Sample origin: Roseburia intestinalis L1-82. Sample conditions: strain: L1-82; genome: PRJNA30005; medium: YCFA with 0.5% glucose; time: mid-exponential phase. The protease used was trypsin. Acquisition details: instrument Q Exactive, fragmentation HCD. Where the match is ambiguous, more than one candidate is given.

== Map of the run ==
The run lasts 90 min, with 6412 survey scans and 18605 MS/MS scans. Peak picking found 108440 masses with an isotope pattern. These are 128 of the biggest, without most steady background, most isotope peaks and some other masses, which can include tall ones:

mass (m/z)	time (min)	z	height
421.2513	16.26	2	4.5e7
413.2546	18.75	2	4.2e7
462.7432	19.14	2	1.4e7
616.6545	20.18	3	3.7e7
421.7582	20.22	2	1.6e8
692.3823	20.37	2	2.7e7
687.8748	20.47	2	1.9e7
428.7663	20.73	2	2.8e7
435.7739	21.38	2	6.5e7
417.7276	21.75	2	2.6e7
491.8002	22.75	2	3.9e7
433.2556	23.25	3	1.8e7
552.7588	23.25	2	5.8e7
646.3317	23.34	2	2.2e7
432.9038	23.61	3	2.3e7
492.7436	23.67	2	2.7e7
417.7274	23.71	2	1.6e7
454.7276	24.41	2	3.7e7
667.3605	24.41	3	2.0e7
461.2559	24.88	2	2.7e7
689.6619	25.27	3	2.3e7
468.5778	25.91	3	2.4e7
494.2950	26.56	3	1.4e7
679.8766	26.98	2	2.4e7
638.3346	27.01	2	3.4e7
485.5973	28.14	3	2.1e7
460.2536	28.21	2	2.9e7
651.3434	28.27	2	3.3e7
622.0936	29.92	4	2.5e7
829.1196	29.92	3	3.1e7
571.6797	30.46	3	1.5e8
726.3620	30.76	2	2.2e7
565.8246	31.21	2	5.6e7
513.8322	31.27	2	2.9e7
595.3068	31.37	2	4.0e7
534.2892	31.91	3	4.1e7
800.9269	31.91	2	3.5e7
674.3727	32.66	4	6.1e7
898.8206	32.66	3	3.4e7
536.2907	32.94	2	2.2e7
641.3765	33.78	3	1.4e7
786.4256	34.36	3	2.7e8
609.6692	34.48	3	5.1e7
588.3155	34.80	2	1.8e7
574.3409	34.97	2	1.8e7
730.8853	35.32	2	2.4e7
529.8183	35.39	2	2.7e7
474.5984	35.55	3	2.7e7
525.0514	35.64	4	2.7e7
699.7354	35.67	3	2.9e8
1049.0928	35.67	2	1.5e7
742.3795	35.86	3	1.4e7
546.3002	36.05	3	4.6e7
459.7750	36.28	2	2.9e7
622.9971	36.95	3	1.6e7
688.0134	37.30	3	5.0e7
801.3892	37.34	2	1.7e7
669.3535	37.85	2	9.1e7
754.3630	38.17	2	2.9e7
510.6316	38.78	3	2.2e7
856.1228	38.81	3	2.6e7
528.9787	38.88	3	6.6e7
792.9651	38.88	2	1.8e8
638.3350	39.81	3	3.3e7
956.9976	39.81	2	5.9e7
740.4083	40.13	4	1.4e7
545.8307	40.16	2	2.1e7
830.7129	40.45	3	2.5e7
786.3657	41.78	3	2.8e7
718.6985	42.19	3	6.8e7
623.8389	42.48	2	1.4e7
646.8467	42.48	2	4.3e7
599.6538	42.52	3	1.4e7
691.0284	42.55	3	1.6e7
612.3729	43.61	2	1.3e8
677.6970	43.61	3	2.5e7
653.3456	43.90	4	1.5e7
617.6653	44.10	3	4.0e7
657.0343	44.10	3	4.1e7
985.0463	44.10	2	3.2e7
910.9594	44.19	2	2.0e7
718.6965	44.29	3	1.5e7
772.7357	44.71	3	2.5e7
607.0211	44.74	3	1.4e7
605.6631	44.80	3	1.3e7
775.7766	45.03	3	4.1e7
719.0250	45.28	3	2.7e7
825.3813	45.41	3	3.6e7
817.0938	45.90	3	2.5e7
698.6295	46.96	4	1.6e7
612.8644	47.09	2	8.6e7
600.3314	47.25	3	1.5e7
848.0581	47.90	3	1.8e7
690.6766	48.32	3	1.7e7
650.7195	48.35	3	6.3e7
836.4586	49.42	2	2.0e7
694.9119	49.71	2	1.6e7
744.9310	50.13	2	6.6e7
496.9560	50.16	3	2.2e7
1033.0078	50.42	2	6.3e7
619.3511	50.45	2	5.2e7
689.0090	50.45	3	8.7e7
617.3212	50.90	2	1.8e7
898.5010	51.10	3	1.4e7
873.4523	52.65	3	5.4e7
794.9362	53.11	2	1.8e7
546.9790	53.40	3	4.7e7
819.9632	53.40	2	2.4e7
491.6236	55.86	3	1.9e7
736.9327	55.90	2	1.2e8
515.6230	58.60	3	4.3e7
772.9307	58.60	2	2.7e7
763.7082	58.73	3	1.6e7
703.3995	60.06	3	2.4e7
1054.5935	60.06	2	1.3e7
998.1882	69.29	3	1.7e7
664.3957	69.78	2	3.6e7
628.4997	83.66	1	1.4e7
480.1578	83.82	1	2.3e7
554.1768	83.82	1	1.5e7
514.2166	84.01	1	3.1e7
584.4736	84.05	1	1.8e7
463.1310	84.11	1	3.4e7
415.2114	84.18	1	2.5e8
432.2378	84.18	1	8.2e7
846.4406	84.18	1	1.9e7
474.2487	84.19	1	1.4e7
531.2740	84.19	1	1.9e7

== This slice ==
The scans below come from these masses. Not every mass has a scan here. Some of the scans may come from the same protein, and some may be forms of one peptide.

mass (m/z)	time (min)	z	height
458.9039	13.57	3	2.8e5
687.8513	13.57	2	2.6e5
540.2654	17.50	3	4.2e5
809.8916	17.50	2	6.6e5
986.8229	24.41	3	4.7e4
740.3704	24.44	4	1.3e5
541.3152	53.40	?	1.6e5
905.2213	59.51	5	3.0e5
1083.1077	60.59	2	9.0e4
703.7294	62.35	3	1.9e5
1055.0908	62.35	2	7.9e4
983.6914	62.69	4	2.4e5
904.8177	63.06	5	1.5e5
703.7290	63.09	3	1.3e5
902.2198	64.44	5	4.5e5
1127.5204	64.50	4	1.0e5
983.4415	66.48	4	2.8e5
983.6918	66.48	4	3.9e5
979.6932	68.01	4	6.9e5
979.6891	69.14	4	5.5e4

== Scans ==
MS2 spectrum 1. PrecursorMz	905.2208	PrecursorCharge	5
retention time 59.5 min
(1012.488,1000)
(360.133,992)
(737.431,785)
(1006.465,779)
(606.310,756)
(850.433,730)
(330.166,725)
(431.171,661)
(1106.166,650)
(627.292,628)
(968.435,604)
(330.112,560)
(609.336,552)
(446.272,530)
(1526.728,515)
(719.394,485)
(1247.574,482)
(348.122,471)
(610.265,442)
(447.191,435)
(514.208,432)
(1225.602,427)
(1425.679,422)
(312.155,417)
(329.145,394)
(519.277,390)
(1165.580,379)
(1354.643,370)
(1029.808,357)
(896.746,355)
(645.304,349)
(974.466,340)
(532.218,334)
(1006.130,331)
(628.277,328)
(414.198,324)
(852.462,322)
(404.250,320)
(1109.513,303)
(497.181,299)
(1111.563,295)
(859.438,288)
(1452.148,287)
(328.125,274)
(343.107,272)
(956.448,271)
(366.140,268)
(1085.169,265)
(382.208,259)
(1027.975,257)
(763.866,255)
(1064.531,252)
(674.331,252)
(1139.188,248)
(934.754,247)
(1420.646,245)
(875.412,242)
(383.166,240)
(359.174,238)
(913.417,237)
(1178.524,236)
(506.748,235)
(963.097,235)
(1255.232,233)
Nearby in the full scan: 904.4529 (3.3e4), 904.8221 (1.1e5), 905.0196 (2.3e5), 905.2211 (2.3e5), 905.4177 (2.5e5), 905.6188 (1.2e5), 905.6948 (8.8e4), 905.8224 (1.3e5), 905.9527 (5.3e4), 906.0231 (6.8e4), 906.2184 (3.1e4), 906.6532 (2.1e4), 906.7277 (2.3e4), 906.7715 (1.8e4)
Ions assigned: 446.272 (y4), 609.336 (y5), 737.431 (y6), 852.462 (y7), 1012.488 (y8), 506.748 (y8++), 1111.563 (y9), 1225.602 (y10), 1354.643 (y11), 1425.679 (y12), 1526.728 (y13), 763.866 (y13++), 1027.975 (y17++), 1109.513 (y18++), 934.754 (y23+++), 1452.148 (y24++), 968.435 (y24+++), 1006.130 (y25+++), 1029.808 (y26+++), 1106.166 (y28+++), 1139.188 (y29+++), 360.133 (b3), 431.171 (b4), 532.218 (b5), 645.304 (b6), 974.466 (b9), 343.107 (b3-NH3), 514.208 (b5-H2O), 627.292 (b6-H2O), 628.277 (b6-NH3), 956.448 (b9-H2O), 312.155 (internal IDT-H2O), 329.145 (internal VND), 330.112 (internal DTM-H2O), 330.166 (internal IDT), 348.122 (internal DTM), 414.198 (internal NDAL), 447.191 (internal DTMV), 1006.465 (y25+++ M+1)
Proposed peptide: MNNATIIDTMVNDALTDAFNHYHM[+15.9949]MITAENVC[+57.0215]DKYGITR with an M+2 precursor
Conf.: 50%
Close rivals: MNNATIIDTMVNDALTDAFNHYHMM[+15.9949]ITAENVC[+57.0215]DKYGITR with an M+2 precursor (45%)
Positional isomers that this scan does not fully resolve.
From: Acetyl-CoA acetyltransferase (ROSINTL182_05039, C7G582)

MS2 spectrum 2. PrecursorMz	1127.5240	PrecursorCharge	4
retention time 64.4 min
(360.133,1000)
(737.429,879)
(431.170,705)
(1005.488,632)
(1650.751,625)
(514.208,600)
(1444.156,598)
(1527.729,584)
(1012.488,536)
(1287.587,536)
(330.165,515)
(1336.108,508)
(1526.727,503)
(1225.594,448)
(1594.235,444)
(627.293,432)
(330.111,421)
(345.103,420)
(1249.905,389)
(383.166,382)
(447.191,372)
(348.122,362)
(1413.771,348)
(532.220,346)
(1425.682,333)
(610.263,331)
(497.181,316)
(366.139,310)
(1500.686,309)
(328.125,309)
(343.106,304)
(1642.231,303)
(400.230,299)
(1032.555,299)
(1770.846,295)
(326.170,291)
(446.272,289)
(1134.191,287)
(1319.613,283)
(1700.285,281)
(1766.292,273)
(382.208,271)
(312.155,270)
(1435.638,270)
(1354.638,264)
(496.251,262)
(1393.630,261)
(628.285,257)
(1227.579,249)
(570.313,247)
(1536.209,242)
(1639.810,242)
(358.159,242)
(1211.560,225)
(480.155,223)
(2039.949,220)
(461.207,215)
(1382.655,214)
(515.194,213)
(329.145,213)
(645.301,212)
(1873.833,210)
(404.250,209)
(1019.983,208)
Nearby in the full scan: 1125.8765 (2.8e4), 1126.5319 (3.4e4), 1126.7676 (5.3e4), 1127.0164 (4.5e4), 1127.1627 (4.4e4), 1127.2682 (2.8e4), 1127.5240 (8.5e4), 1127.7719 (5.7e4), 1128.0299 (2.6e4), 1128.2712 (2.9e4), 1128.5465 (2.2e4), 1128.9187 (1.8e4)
Ions assigned: 446.272 (y4), 737.429 (y6), 1012.488 (y8), 1225.594 (y10), 1354.638 (y11), 1425.682 (y12), 1526.727 (y13), 1639.810 (y14), 1770.846 (y15), 1019.983 (y17++), 1336.108 (y22++), 1393.630 (y23++), 1444.156 (y24++), 1500.686 (y25++), 1536.209 (y26++), 1650.751 (y28++), 1700.285 (y29++), 1873.833 (y32++), 360.133 (b3), 431.170 (b4), 532.220 (b5), 645.301 (b6), 1435.638 (y24-NH3++), 1642.231 (y28-NH3++), 343.106 (b3-NH3), 514.208 (b5-H2O), 515.194 (b5-NH3), 627.293 (b6-H2O), 312.155 (internal IDT-H2O), 329.145 (internal VND), 330.111 (internal DTM-H2O), 330.165 (internal IDT), 348.122 (internal DTM), 447.191 (internal DTMV), 461.207 (internal IDTM), 1527.729 (y13 M+1)
Proposed peptide: MNNATIIDTMVNDALTDAFNHYHMMITAENVC[+57.0215]DKYGITR with an M+3 precursor
Conf.: 98%
From: Acetyl-CoA acetyltransferase (ROSINTL182_05039, C7G582)

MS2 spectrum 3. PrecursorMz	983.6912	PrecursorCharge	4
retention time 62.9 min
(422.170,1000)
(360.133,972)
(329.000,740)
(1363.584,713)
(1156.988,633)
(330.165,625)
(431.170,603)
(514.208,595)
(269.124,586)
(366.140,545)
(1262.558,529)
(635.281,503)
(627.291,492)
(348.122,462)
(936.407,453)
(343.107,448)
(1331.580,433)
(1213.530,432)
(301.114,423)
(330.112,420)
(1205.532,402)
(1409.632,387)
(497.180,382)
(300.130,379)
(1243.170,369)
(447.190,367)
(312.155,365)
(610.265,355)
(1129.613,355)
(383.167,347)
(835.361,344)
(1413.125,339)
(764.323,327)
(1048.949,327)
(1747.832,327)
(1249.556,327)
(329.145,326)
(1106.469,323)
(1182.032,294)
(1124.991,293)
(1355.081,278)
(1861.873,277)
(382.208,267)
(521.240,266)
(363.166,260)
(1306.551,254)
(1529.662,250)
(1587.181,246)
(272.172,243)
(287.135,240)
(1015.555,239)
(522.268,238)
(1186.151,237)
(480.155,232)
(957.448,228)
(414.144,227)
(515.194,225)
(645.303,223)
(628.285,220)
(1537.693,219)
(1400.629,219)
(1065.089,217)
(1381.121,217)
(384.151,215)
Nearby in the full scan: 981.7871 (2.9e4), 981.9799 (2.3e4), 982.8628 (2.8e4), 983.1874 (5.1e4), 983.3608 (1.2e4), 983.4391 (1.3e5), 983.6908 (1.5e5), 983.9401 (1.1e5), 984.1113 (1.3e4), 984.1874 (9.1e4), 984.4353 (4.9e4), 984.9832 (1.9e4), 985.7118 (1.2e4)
Ions assigned: 422.170 (y3), 521.240 (y4), 635.281 (y5), 764.323 (y6), 835.361 (y7), 936.407 (y8), 1048.949 (y17++), 1106.469 (y18++), 1156.988 (y19++), 1213.530 (y20++), 1306.551 (y22++), 1363.584 (y23++), 1413.125 (y24++), 360.133 (b3), 431.170 (b4), 645.303 (b6), 1400.629 (y12-CH4SO), 1124.991 (y19-CH4SO++), 1331.580 (y23-CH4SO++), 1355.081 (y23-NH3++), 1381.121 (y24-CH4SO++), 343.107 (b3-NH3), 414.144 (b4-NH3), 514.208 (b5-H2O), 515.194 (b5-NH3), 627.291 (b6-H2O), 269.124 (internal NAT-H2O), 287.135 (internal NAT), 300.130 (internal NNA), 301.114 (internal NDA), 312.155 (internal IDT-H2O), 329.145 (internal VND), 330.112 (internal DTM-H2O), 330.165 (internal IDT), 348.122 (internal DTM), 447.190 (internal DTMV)
Proposed peptide: MNNATIIDTMVNDALTDAFNHYHMM[+15.9949]ITAENVC[+57.0215]DK with an M+2 precursor
Conf.: 45%
Close rivals: MNNATIIDTMVNDALTDAFNHYHM[+15.9949]MITAENVC[+57.0215]DK with an M+2 precursor (40%)
Positional isomers that this scan does not fully resolve.
From: Acetyl-CoA acetyltransferase (ROSINTL182_05039, C7G582)

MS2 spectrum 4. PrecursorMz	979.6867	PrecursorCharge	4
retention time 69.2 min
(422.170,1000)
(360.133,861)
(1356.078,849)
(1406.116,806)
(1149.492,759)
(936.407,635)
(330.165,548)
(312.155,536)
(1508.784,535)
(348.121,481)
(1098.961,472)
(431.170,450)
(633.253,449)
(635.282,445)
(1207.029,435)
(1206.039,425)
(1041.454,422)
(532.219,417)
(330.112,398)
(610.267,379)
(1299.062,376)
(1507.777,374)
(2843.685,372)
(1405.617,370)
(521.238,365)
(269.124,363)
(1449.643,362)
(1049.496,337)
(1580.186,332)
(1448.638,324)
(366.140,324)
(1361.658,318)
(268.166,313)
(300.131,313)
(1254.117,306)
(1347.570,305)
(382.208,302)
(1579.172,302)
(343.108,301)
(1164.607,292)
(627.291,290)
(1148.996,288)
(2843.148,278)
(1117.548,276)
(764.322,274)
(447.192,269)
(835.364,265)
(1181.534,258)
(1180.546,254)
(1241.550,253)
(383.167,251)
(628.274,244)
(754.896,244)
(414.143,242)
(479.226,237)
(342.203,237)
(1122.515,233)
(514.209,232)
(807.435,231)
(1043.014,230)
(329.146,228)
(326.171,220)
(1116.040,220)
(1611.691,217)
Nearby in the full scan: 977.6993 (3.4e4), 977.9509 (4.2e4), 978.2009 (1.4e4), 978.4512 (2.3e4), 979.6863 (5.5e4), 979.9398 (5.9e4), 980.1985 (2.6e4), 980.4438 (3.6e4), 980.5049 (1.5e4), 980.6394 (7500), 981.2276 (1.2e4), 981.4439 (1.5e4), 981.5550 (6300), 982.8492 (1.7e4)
Ions assigned: 422.170 (y3), 521.238 (y4), 635.282 (y5), 764.322 (y6), 835.364 (y7), 936.407 (y8), 1049.496 (y9), 1180.546 (y10), 1448.638 (y12), 1611.691 (y13), 1041.454 (y17++), 1098.961 (y18++), 1149.492 (y19++), 1206.039 (y20++), 1241.550 (y21++), 1299.062 (y22++), 1356.078 (y23++), 1405.617 (y24++), 1579.172 (y27++), 360.133 (b3), 431.170 (b4), 532.219 (b5), 1347.570 (y23-NH3++), 343.108 (b3-NH3), 414.143 (b4-NH3), 514.209 (b5-H2O), 627.291 (b6-H2O), 628.274 (b6-NH3), 300.131 (internal NNA), 312.155 (internal IDT-H2O), 329.146 (internal VND), 330.112 (internal DTM-H2O), 330.165 (internal IDT), 342.203 (internal IID), 348.121 (internal DTM), 447.192 (internal DTMV), 1406.116 (y24++ M+1), 1449.643 (y12 M+1)
Proposed peptide: MNNATIIDTMVNDALTDAFN[+0.9840]HYHMMITAENVC[+57.0215]DK with an M+1 precursor
Conf.: 90%
From: Acetyl-CoA acetyltransferase (ROSINTL182_05039, C7G582)

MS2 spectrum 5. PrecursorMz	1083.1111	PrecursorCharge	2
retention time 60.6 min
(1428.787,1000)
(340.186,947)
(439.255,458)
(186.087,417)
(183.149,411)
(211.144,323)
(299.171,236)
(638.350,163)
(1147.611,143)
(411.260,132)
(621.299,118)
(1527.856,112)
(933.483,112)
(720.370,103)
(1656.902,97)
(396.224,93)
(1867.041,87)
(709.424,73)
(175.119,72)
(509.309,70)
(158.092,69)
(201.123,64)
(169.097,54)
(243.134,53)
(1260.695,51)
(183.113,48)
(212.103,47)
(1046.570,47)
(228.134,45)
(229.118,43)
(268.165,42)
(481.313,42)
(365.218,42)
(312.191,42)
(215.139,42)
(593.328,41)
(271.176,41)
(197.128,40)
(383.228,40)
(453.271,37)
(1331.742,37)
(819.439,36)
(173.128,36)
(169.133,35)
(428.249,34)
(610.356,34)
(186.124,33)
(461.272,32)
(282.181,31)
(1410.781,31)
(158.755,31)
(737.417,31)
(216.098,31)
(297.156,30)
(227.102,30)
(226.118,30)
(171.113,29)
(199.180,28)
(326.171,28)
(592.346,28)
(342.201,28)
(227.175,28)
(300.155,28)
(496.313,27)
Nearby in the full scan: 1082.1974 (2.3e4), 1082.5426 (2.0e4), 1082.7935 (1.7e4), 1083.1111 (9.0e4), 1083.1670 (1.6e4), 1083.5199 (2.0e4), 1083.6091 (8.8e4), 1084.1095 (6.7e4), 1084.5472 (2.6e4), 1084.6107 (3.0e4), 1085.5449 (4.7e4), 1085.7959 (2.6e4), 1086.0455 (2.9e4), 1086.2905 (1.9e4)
Ions assigned: 461.272 (y5), 621.299 (y6), 720.370 (y7), 819.439 (y8), 933.483 (y9), 1046.570 (y10), 1147.611 (y11), 1260.695 (y12), 1331.742 (y13), 1428.787 (y14), 1527.856 (y15), 1656.902 (y16), 1867.041 (y18), 186.087 (b2), 299.171 (b3), 396.224 (b4), 509.309 (b5), 638.350 (b6), 737.417 (b7), 1410.781 (y14-H2O), 158.092 (a2), 271.176 (a3), 481.313 (a5), 610.356 (a6), 709.424 (a7), 169.097 (internal PA), 169.133 (internal VP-CO), 171.113 (internal GL), 183.149 (internal LP-CO), 197.128 (internal VP), 201.123 (internal EV-CO), 211.144 (internal LP), 215.139 (internal IT), 228.134 (internal IN), 229.118 (internal EV), 243.134 (internal IE), 268.165 (internal GLP), 282.181 (internal PAI), 326.171 (internal EVP), 340.186 (internal PIE), 342.201 (internal IEV), 383.228 (internal PAIT), 428.249 (internal TINV), 439.255 (internal PIEV), 453.271 (internal LPIE), 496.313 (internal PAITI)
Proposed peptide: [+57.0215]-AGLPIEVPAITINVVC[+57.0215]GSGLK
Conf.: 75%
Close rivals: something unlisted (25%)
From: Acetyl-CoA acetyltransferase (ROSINTL182_05039, C7G582), if the peptide is right

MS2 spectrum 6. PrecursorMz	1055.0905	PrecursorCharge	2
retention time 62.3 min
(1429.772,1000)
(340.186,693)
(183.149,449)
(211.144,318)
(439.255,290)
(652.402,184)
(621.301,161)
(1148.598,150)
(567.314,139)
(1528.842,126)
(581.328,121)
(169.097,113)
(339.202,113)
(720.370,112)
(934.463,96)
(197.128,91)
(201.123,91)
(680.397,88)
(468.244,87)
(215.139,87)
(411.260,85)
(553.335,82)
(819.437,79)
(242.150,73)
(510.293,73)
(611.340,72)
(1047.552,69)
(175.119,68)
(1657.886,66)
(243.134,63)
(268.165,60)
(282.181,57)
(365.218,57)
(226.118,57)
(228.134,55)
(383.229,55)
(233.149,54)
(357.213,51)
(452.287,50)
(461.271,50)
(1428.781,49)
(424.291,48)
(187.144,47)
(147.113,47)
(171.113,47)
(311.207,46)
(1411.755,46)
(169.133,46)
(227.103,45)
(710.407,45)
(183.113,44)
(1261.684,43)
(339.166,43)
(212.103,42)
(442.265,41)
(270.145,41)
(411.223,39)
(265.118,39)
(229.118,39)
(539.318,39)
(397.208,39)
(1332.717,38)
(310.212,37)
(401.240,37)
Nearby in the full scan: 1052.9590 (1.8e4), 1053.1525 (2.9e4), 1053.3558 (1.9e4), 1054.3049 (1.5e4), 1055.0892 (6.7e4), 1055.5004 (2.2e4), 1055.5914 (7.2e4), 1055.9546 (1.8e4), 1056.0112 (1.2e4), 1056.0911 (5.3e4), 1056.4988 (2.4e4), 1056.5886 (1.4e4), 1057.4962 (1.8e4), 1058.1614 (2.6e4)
Ions assigned: 147.113 (y1), 461.271 (y5), 621.301 (y6), 720.370 (y7), 819.437 (y8), 934.463 (y9), 1047.552 (y10), 1148.598 (y11), 1261.684 (y12), 1332.717 (y13), 1429.772 (y14), 1528.842 (y15), 1657.886 (y16), 242.150 (b3), 339.202 (b4), 452.287 (b5), 581.328 (b6), 680.397 (b7), 1411.755 (y14-H2O), 311.207 (a4), 424.291 (a5), 553.335 (a6), 652.402 (a7), 268.165 (internal GLP), 282.181 (internal PAI), 340.186 (internal PIE), 383.229 (internal PAIT), 397.208 (internal EVPA), 439.255 (internal PIEV), 611.340 (internal PAITIN[+0.9840])
Proposed peptide: AGLPIEVPAITIN[+0.9840]VVC[+57.0215]GSGLK
Conf.: 99%
From: Acetyl-CoA acetyltransferase (ROSINTL182_05039, C7G582)

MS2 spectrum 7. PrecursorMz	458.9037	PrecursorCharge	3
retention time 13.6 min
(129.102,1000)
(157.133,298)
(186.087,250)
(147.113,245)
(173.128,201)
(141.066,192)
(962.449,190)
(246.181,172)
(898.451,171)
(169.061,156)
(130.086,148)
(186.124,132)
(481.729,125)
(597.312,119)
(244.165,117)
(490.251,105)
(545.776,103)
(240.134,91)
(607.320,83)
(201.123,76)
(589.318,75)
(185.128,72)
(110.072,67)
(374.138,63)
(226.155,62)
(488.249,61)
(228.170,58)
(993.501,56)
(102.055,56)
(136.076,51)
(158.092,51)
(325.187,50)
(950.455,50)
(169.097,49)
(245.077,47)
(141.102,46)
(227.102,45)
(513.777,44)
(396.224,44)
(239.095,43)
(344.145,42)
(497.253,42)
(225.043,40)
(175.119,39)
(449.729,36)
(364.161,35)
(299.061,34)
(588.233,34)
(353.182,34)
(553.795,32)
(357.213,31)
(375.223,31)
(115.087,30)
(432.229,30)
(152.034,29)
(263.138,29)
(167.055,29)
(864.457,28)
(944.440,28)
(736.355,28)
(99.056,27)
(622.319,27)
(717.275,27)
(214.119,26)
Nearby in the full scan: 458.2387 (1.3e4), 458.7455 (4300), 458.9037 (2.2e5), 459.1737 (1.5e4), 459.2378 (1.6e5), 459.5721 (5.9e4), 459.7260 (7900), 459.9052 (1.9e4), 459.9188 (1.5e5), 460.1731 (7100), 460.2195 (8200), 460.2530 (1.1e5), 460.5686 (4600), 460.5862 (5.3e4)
Ions assigned: 147.113 (y1), 246.181 (y2), 375.223 (y3), 490.251 (y4), 589.318 (y5), 736.355 (y6), 962.449 (y8), 481.729 (y8++), 545.776 (y9++), 186.087 (b2), 129.102 (y1-H2O), 130.086 (y1-NH3), 228.170 (y2-H2O), 357.213 (y3-H2O), 898.451 (y8-CH4SO), 944.440 (y8-H2O), 449.729 (y8-CH4SO++), 513.777 (y9-CH4SO++), 169.061 (b2-NH3), 396.224 (b4-NH3), 622.319 (b6-NH3), 158.092 (a2), 344.145 (internal VDE), 374.138 (internal PEM[+15.9949]), 588.233 (internal PEM[+15.9949]VD), 717.275 (internal PEM[+15.9949]VDE), 102.055 (immonium E)
Proposed peptide: ANVKPEM[+15.9949]VDEVK
Conf.: 99%
From: Acetyl-CoA acetyltransferase (ROSINTL182_05039, C7G582)

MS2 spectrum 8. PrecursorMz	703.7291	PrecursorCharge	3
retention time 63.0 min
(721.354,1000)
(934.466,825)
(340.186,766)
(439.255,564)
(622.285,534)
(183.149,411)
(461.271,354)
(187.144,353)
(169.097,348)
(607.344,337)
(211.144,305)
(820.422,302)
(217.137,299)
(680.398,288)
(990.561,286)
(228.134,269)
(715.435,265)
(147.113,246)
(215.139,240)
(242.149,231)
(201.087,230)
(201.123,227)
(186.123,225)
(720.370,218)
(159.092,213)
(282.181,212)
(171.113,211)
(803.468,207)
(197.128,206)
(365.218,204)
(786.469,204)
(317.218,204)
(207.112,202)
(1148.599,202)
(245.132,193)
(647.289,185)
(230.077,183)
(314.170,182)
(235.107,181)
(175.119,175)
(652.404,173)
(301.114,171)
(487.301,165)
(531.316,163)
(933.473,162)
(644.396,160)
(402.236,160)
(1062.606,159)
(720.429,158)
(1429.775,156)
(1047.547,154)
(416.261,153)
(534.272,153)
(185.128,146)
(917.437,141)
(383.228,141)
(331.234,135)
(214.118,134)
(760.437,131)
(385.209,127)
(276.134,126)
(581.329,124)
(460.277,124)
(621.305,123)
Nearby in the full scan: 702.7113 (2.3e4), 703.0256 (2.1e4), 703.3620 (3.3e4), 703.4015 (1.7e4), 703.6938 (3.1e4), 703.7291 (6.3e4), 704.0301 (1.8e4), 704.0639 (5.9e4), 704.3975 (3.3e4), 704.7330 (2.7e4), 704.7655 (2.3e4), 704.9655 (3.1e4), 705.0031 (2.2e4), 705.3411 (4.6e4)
Same neutral mass and time as scan 6, whose b7, y5, y6, y7, y9, y10, y11 and y14 recur. So this is probably the same peptide, though this scan can't settle it alone.
Ions assigned: -
Proposed peptide: not identified

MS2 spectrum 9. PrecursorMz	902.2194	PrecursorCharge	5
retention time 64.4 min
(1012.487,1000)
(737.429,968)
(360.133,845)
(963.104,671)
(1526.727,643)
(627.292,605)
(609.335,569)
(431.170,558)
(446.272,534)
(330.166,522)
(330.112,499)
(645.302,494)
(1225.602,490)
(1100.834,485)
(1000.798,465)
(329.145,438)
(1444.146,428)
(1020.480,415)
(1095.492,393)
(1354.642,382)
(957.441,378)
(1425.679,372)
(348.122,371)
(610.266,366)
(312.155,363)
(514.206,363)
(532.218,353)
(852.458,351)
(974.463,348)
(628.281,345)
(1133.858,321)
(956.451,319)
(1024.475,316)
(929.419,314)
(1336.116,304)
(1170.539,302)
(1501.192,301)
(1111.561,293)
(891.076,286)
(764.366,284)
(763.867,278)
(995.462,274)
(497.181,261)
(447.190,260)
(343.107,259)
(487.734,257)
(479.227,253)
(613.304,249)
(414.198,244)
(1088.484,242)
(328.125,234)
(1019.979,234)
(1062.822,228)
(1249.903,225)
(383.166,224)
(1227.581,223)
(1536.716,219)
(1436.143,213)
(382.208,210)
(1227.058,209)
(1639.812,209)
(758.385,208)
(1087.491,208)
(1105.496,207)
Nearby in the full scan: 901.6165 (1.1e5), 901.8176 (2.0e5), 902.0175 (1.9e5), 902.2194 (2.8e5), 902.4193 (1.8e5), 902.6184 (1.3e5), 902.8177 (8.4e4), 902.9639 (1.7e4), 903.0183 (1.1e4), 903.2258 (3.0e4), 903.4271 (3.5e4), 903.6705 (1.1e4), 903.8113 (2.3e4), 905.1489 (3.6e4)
Ions assigned: 446.272 (y4), 609.335 (y5), 737.429 (y6), 852.458 (y7), 1012.487 (y8), 1111.561 (y9), 1225.602 (y10), 613.304 (y10++), 1354.642 (y11), 1425.679 (y12), 1526.727 (y13), 763.867 (y13++), 1639.812 (y14), 1019.979 (y17++), 1227.058 (y20++), 1336.116 (y22++), 891.076 (y22+++), 929.419 (y23+++), 1444.146 (y24++), 963.104 (y24+++), 1000.798 (y25+++), 1024.475 (y26+++), 1062.822 (y27+++), 1100.834 (y28+++), 1133.858 (y29+++), 360.133 (b3), 431.170 (b4), 532.218 (b5), 645.302 (b6), 758.385 (b7), 974.463 (b9), 1105.496 (b10), 995.462 (y8-NH3), 343.107 (b3-NH3), 514.206 (b5-H2O), 627.292 (b6-H2O), 628.281 (b6-NH3), 956.451 (b9-H2O), 957.441 (b9-NH3), 1087.491 (b10-H2O), 1088.484 (b10-NH3), 312.155 (internal IDT-H2O), 329.145 (internal VND), 330.112 (internal DTM-H2O), 330.166 (internal IDT), 348.122 (internal DTM), 414.198 (internal NDAL), 447.190 (internal DTMV), 764.366 (y13++ M+1), 1020.480 (y17++ M+1)
Proposed peptide: MNNATIIDTMVNDALTDAFNHYHMMITAENVC[+57.0215]DKYGITR with an M+3 precursor
Conf.: 85%
Close rivals: MNNATIIDTMVN[+0.9840]DALTDAFNHYHMMITAENVC[+57.0215]DKYGITR with an M+2 precursor (15%)
The 1 Da shift has two readings: isotope or deamidation.
From: Acetyl-CoA acetyltransferase (ROSINTL182_05039, C7G582)

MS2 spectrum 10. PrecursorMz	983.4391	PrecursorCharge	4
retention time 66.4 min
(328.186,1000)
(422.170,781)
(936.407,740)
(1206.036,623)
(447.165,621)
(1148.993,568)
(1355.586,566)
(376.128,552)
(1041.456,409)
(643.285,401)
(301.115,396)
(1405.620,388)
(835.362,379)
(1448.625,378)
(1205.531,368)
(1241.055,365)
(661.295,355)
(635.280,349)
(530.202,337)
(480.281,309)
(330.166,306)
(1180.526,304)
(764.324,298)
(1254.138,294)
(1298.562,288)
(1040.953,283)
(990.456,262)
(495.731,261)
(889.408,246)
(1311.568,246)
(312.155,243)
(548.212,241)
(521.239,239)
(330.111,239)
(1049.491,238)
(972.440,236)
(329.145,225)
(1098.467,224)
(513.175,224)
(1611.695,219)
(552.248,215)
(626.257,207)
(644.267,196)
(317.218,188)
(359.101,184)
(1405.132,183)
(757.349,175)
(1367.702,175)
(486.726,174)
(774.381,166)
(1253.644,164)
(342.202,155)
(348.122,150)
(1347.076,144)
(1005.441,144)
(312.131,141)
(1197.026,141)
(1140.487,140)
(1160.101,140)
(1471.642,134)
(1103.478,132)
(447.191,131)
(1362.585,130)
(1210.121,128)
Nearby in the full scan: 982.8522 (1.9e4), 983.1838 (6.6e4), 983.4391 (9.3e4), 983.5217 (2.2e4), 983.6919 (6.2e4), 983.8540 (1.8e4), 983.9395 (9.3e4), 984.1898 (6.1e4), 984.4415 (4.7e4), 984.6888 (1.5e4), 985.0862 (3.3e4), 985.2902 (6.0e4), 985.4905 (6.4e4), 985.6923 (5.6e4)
Ions assigned: 422.170 (y3), 521.239 (y4), 635.280 (y5), 764.324 (y6), 835.362 (y7), 936.407 (y8), 1049.491 (y9), 1180.526 (y10), 1311.568 (y11), 1448.625 (y12), 1611.695 (y13), 1005.441 (y16++), 1040.953 (y17++), 1098.467 (y18++), 1148.993 (y19++), 1205.531 (y20++), 1241.055 (y21++), 1298.562 (y22++), 1355.586 (y23++), 1405.132 (y24++), 376.128 (b3), 447.165 (b4), 548.212 (b5), 661.295 (b6), 774.381 (b7), 889.408 (b8), 990.456 (b9), 1140.487 (y19-NH3++), 1197.026 (y20-NH3++), 1347.076 (y23-NH3++), 312.131 (b3-CH4SO), 359.101 (b3-NH3), 530.202 (b5-H2O), 643.285 (b6-H2O), 644.267 (b6-NH3), 757.349 (b7-NH3), 972.440 (b9-H2O), 1103.478 (b10-H2O), 301.115 (internal NDA), 312.155 (internal IDT-H2O), 329.145 (internal VND), 330.111 (internal DTM-H2O), 330.166 (internal IDT), 342.202 (internal IID), 348.122 (internal DTM), 447.191 (internal DTMV), 1041.456 (y17++ M+1), 1206.036 (y20++ M+1)
Proposed peptide: M[+15.9949]NNATIIDTMVNDALTDAFNHYHMMITAENVC[+57.0215]DK with an M+1 precursor
Conf.: 95%
From: Acetyl-CoA acetyltransferase (ROSINTL182_05039, C7G582)

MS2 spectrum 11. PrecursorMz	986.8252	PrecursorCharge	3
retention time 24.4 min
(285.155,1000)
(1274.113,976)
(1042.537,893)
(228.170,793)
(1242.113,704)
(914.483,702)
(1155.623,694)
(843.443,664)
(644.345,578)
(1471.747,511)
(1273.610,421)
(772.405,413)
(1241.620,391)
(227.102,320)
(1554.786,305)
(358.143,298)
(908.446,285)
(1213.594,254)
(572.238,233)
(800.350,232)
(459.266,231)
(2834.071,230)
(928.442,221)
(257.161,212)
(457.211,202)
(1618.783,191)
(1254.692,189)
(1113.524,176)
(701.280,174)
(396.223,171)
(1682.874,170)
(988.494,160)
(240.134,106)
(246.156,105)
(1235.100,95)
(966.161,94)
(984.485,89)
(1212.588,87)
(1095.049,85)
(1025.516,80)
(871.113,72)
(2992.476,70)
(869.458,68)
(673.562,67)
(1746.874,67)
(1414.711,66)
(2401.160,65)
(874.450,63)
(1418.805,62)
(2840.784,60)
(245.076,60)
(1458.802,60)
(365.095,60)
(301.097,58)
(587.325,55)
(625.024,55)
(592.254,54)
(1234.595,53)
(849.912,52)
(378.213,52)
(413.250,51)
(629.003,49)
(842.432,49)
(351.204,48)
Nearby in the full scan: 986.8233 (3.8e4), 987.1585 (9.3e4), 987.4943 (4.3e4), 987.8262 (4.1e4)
Ions assigned: 246.156 (y2), 459.266 (y4), 587.325 (y5), 644.345 (y6), 772.405 (y7), 843.443 (y8), 914.483 (y9), 1042.537 (y10), 1155.623 (y11), 1254.692 (y12), 1414.711 (y13), 1471.747 (y14), 1618.783 (y15), 1746.874 (y16), 1095.049 (y20++), 1273.610 (y23++), 285.155 (b3), 413.250 (b4), 869.458 (b8), 984.485 (b9), 1113.524 (b10), 1212.588 (b11), 1025.516 (y10-NH3), 1554.786 (y15-CH4SO), 1682.874 (y16-CH4SO), 1241.620 (y23-CH4SO++), 396.223 (b4-NH3), 257.161 (a3), 227.102 (internal PE), 228.170 (internal VK), 245.076 (internal DE), 358.143 (internal PEM), 365.095 (internal M[+15.9949]GC[+57.0215]), 457.211 (internal PEMV), 572.238 (internal PEMVD), 701.280 (internal PEMVDE), 1242.113 (y23-CH4SO++ M+1), 1274.113 (y23++ M+1)
Proposed peptide: ANVKPEMVDEVKM[+15.9949]GC[+57.0215]VIQAAQGQNVAR
Conf.: 99%
From: Acetyl-CoA acetyltransferase (ROSINTL182_05039, C7G582)

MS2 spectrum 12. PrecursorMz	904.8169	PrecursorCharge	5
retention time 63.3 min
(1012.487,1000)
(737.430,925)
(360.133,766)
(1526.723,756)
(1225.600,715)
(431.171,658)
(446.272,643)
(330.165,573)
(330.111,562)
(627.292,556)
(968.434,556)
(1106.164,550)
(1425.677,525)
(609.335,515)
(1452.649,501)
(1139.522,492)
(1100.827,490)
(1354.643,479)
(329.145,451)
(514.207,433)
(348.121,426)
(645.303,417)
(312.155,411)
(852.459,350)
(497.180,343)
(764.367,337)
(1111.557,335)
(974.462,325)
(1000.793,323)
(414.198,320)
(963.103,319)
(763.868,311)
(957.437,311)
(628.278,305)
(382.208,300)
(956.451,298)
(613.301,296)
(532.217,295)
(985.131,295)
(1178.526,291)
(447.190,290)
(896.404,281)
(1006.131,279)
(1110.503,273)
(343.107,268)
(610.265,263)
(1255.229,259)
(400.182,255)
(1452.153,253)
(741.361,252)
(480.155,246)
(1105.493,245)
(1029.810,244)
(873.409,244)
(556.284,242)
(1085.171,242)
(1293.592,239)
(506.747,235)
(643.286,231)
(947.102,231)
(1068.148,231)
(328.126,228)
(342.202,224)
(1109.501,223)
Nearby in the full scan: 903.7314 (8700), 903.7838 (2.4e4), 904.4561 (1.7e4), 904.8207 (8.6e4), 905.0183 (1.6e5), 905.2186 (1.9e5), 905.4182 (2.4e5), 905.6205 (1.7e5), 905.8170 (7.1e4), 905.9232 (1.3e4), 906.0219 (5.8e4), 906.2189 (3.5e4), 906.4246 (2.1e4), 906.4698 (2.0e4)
Ions assigned: 446.272 (y4), 609.335 (y5), 737.430 (y6), 852.459 (y7), 1012.487 (y8), 506.747 (y8++), 1111.557 (y9), 556.284 (y9++), 1225.600 (y10), 613.301 (y10++), 1354.643 (y11), 1425.677 (y12), 1526.723 (y13), 763.868 (y13++), 1109.501 (y18++), 896.404 (y22+++), 1452.153 (y24++), 968.434 (y24+++), 1006.131 (y25+++), 1029.810 (y26+++), 1068.148 (y27+++), 1106.164 (y28+++), 360.133 (b3), 431.171 (b4), 532.217 (b5), 645.303 (b6), 873.409 (b8), 974.462 (b9), 1105.493 (b10), 343.107 (b3-NH3), 514.207 (b5-H2O), 627.292 (b6-H2O), 628.278 (b6-NH3), 741.361 (b7-NH3), 956.451 (b9-H2O), 957.437 (b9-NH3), 312.155 (internal IDT-H2O), 329.145 (internal VND), 330.111 (internal DTM-H2O), 330.165 (internal IDT), 342.202 (internal IID), 348.121 (internal DTM), 400.182 (internal VNDA), 414.198 (internal NDAL), 447.190 (internal DTMV), 764.367 (y13++ M+1), 1452.649 (y24++ M+1)
Proposed peptide: MNNATIIDTMVNDALTDAFNHYHM[+15.9949]MITAENVC[+57.0215]DKYGITR
Conf.: 55%
Close rivals: MNNATIIDTMVNDALTDAFNHYHMM[+15.9949]ITAENVC[+57.0215]DKYGITR (45%)
Positional isomers that this scan does not fully resolve.
From: Acetyl-CoA acetyltransferase (ROSINTL182_05039, C7G582)

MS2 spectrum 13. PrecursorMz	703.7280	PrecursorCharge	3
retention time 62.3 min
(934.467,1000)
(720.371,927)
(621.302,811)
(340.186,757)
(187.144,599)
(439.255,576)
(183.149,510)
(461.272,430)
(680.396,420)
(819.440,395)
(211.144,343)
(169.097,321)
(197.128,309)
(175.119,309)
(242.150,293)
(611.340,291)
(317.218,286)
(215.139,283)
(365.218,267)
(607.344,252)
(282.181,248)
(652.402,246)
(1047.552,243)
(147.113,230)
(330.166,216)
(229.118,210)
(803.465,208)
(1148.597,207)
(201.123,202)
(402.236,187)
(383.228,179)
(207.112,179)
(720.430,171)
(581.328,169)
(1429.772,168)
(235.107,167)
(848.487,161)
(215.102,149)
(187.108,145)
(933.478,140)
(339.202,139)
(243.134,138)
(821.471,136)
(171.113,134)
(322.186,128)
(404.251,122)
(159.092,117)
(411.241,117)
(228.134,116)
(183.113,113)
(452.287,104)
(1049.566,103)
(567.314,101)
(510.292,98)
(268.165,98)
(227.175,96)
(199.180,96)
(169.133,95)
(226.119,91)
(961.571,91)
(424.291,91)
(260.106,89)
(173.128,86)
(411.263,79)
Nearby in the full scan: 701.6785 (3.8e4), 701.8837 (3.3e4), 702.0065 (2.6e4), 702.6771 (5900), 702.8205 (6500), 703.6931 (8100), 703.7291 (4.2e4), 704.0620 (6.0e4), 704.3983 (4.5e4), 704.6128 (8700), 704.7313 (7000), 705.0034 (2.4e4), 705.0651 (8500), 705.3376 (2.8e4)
The same neutral mass as scan 6, at another charge and at about the same time. The peaks in common include that scan's y5, y6, y7, y8, y9, y10, y11 and y14.
Ions assigned: 147.113 (y1), 317.218 (y3), 404.251 (y4), 461.272 (y5), 621.302 (y6), 720.371 (y7), 819.440 (y8), 934.467 (y9), 1047.552 (y10), 1148.597 (y11), 1429.772 (y14), 242.150 (b3), 339.202 (b4), 452.287 (b5), 581.328 (b6), 680.396 (b7), 848.487 (b9), 961.571 (b10), 424.291 (a5), 652.402 (a7), 268.165 (internal GLP), 282.181 (internal PAI), 330.166 (internal TIN[+0.9840]), 340.186 (internal PIE), 383.228 (internal PAIT), 439.255 (internal PIEV), 607.344 (internal PIEVPA), 611.340 (internal PAITIN[+0.9840])
Proposed peptide: AGLPIEVPAITIN[+0.9840]VVC[+57.0215]GSGLK
Conf.: 99%
From: Acetyl-CoA acetyltransferase (ROSINTL182_05039, C7G582)

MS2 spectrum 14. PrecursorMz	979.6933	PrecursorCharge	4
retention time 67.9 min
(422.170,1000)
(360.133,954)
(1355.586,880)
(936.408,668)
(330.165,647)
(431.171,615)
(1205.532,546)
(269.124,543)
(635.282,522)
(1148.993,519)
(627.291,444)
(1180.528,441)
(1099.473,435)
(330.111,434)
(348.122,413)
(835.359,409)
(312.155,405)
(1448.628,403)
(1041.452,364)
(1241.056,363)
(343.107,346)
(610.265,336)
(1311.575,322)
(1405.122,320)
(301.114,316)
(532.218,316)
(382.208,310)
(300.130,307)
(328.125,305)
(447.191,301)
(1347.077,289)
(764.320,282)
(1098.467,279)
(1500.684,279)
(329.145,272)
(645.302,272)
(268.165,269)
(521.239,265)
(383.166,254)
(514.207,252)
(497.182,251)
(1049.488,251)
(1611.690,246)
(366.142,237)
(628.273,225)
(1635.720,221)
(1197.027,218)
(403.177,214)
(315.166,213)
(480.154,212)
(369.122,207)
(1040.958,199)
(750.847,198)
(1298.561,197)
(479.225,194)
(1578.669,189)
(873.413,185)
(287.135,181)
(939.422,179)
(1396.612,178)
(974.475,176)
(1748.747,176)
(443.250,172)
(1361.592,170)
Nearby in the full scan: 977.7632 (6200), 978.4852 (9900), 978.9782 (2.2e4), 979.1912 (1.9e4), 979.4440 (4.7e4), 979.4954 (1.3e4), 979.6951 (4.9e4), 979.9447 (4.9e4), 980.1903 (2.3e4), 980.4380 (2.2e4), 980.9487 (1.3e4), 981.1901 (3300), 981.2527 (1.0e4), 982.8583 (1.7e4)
Ions assigned: 422.170 (y3), 521.239 (y4), 635.282 (y5), 764.320 (y6), 835.359 (y7), 936.408 (y8), 1049.488 (y9), 1180.528 (y10), 1311.575 (y11), 1448.628 (y12), 1611.690 (y13), 1748.747 (y14), 1040.958 (y17++), 1098.467 (y18++), 1148.993 (y19++), 1205.532 (y20++), 1241.056 (y21++), 1298.561 (y22++), 1355.586 (y23++), 1405.122 (y24++), 1578.669 (y27++), 360.133 (b3), 431.171 (b4), 532.218 (b5), 645.302 (b6), 873.413 (b8), 1197.027 (y20-NH3++), 1347.077 (y23-NH3++), 1396.612 (y24-NH3++), 343.107 (b3-NH3), 514.207 (b5-H2O), 627.291 (b6-H2O), 628.273 (b6-NH3), 403.177 (a4), 269.124 (internal NAT-H2O), 287.135 (internal NAT), 300.130 (internal NNA), 301.114 (internal NDA), 312.155 (internal IDT-H2O), 329.145 (internal VND), 330.111 (internal DTM-H2O), 330.165 (internal IDT), 348.122 (internal DTM), 443.250 (internal TIID), 447.191 (internal DTMV), 1041.452 (y17++ M+1)
Proposed peptide: MNNATIIDTMVNDALTDAFNHYHMMITAENVC[+57.0215]DK with an M+2 precursor
Conf.: 99%
From: Acetyl-CoA acetyltransferase (ROSINTL182_05039, C7G582)

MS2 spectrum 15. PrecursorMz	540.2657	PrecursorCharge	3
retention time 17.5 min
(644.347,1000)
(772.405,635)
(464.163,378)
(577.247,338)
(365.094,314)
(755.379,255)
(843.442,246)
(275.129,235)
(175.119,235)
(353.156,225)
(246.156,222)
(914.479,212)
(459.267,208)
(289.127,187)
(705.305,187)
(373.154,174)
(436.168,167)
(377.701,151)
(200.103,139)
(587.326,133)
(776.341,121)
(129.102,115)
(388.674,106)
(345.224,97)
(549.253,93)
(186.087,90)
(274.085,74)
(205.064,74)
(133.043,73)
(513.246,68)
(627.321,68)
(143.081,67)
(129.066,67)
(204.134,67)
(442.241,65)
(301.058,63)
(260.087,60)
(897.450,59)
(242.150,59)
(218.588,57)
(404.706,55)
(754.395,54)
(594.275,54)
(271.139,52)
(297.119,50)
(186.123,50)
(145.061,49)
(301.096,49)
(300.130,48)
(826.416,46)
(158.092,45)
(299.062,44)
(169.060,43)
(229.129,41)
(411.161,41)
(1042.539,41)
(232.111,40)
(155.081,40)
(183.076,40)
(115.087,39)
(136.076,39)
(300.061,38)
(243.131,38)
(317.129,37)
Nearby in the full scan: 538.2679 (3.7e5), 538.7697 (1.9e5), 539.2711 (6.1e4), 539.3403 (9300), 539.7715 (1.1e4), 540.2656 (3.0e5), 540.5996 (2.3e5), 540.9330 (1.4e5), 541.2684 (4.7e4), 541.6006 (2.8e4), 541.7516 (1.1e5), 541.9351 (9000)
Relative to scan 11, this peptide measures about 1339.68 Da lighter. Recurring here: that scan's y2, y4, y5, y6, y7, y8, y9 and y10.
Ions assigned: 175.119 (y1), 246.156 (y2), 345.224 (y3), 459.267 (y4), 587.326 (y5), 644.347 (y6), 772.405 (y7), 843.442 (y8), 914.479 (y9), 1042.539 (y10), 205.064 (b2), 365.094 (b3), 464.163 (b4), 577.247 (b5), 705.305 (b6), 776.341 (b7), 158.092 (y1-NH3), 229.129 (y2-NH3), 442.241 (y4-NH3), 627.321 (y6-NH3), 755.379 (y7-NH3), 826.416 (y8-NH3), 897.450 (y9-NH3), 301.096 (b3-CH4SO), 513.246 (b5-CH4SO), 436.168 (a4), 549.253 (a5), 115.087 (internal AA-CO), 143.081 (internal AA), 186.087 (internal QG), 200.103 (internal QA), 242.150 (internal IQ), 271.139 (internal QAA), 300.130 (internal GQN), 317.129 (internal GC[+57.0215]V), 133.043 (immonium C(cam))
Proposed peptide: M[+15.9949]GC[+57.0215]VIQAAQGQNVAR
Conf.: 99%
From: Acetyl-CoA acetyltransferase (ROSINTL182_05039, C7G582)

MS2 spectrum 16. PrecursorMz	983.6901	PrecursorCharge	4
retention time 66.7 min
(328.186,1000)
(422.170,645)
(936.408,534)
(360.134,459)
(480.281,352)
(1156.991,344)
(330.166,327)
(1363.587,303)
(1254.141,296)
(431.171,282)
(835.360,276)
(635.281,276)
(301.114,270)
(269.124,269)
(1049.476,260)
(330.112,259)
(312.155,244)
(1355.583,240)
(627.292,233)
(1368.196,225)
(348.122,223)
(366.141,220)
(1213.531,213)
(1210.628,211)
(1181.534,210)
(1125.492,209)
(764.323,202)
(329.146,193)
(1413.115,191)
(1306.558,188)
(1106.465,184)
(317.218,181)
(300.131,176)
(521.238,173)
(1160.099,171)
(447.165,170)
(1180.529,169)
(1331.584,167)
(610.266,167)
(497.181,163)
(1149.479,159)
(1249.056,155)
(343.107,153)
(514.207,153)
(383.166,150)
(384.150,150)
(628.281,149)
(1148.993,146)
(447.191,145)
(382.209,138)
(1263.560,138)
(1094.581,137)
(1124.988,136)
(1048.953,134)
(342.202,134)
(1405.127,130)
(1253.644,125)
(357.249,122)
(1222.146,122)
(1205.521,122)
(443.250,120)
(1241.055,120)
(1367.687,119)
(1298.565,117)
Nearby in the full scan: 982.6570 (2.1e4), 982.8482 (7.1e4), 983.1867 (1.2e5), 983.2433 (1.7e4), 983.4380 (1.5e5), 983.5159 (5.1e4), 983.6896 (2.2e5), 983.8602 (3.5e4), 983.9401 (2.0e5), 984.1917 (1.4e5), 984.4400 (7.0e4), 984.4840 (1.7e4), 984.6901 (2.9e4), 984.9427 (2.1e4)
Ions assigned: 422.170 (y3), 521.238 (y4), 635.281 (y5), 764.323 (y6), 835.360 (y7), 936.408 (y8), 1180.529 (y10), 1048.953 (y17++), 1106.465 (y18++), 1156.991 (y19++), 1213.531 (y20++), 1249.056 (y21++), 1306.558 (y22++), 1363.587 (y23++), 1413.115 (y24++), 360.134 (b3), 431.171 (b4), 1124.988 (y19-CH4SO++), 1181.534 (y20-CH4SO++), 1331.584 (y23-CH4SO++), 343.107 (b3-NH3), 514.207 (b5-H2O), 627.292 (b6-H2O), 628.281 (b6-NH3), 300.131 (internal NNA), 301.114 (internal NDA), 312.155 (internal IDT-H2O), 329.146 (internal VND), 330.112 (internal DTM-H2O), 330.166 (internal IDT), 342.202 (internal IID), 348.122 (internal DTM), 443.250 (internal TIID), 447.191 (internal DTMV), 1125.492 (y19-CH4SO++ M+1)
Proposed peptide: MNNATIIDTMVNDALTDAFNHYHM[+15.9949]MITAENVC[+57.0215]DK with an M+2 precursor
Conf.: 80%
Close rivals: MNNATIIDTM[+15.9949]VNDALTDAFNHYHMMITAENVC[+57.0215]DK with an M+2 precursor (10%); MNNATIIDTMVNDALTDAFNHYHMM[+15.9949]ITAENVC[+57.0215]DK with an M+2 precursor (5%)
Positional isomers that this scan does not fully resolve.
From: Acetyl-CoA acetyltransferase (ROSINTL182_05039, C7G582)

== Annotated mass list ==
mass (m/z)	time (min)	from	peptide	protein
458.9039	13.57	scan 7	ANVKPEM[+15.9949]VDEVK	Acetyl-CoA acetyltransferase (C7G582)
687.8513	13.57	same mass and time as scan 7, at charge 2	ANVKPEM[+15.9949]VDEVK	Acetyl-CoA acetyltransferase (C7G582)
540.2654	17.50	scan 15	M[+15.9949]GC[+57.0215]VIQAAQGQNVAR	Acetyl-CoA acetyltransferase (C7G582)
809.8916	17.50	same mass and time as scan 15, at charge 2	M[+15.9949]GC[+57.0215]VIQAAQGQNVAR	Acetyl-CoA acetyltransferase (C7G582)
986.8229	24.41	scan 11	ANVKPEMVDEVKM[+15.9949]GC[+57.0215]VIQAAQGQNVAR	Acetyl-CoA acetyltransferase (C7G582)
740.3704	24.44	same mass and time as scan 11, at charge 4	ANVKPEMVDEVKM[+15.9949]GC[+57.0215]VIQAAQGQNVAR	Acetyl-CoA acetyltransferase (C7G582)
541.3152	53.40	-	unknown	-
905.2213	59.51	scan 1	MNNATIIDTMVNDALTDAFNHYHM[+15.9949]MITAENVC[+57.0215]DKYGITR with an M+2 precursor (site uncertain)	Acetyl-CoA acetyltransferase (C7G582)
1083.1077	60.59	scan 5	[+57.0215]-AGLPIEVPAITINVVC[+57.0215]GSGLK (uncertain)	Acetyl-CoA acetyltransferase (C7G582), if the peptide is right
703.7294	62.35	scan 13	AGLPIEVPAITIN[+0.9840]VVC[+57.0215]GSGLK	Acetyl-CoA acetyltransferase (C7G582)
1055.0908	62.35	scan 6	AGLPIEVPAITIN[+0.9840]VVC[+57.0215]GSGLK	Acetyl-CoA acetyltransferase (C7G582)
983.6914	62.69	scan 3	MNNATIIDTMVNDALTDAFNHYHMM[+15.9949]ITAENVC[+57.0215]DK with an M+2 precursor (site uncertain)	Acetyl-CoA acetyltransferase (C7G582)
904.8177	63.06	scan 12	MNNATIIDTMVNDALTDAFNHYHM[+15.9949]MITAENVC[+57.0215]DKYGITR (site uncertain)	Acetyl-CoA acetyltransferase (C7G582)
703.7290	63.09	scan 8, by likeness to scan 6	AGLPIEVPAITIN[+0.9840]VVC[+57.0215]GSGLK	Acetyl-CoA acetyltransferase (C7G582)
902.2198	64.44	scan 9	MNNATIIDTMVNDALTDAFNHYHMMITAENVC[+57.0215]DKYGITR with an M+3 precursor	Acetyl-CoA acetyltransferase (C7G582)
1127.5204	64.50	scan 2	MNNATIIDTMVNDALTDAFNHYHMMITAENVC[+57.0215]DKYGITR with an M+3 precursor	Acetyl-CoA acetyltransferase (C7G582)
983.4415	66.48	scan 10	M[+15.9949]NNATIIDTMVNDALTDAFNHYHMMITAENVC[+57.0215]DK with an M+1 precursor	Acetyl-CoA acetyltransferase (C7G582)
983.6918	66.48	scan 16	MNNATIIDTMVNDALTDAFNHYHM[+15.9949]MITAENVC[+57.0215]DK with an M+2 precursor (site uncertain)	Acetyl-CoA acetyltransferase (C7G582)
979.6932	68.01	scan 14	MNNATIIDTMVNDALTDAFNHYHMMITAENVC[+57.0215]DK with an M+2 precursor	Acetyl-CoA acetyltransferase (C7G582)
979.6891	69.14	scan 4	MNNATIIDTMVNDALTDAFN[+0.9840]HYHMMITAENVC[+57.0215]DK with an M+1 precursor	Acetyl-CoA acetyltransferase (C7G582)

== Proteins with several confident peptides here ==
- Scans 1, 2, 3, 4, 6, 7, 9, 10, 11, 12, 13, 14, 15 and 16: 6 peptides of Acetyl-CoA acetyltransferase (ROSINTL182_05039, C7G582). These scans cover residues 48-74, 80-100 and 141-179 of its 399 residues. Scan 5 may belong here too.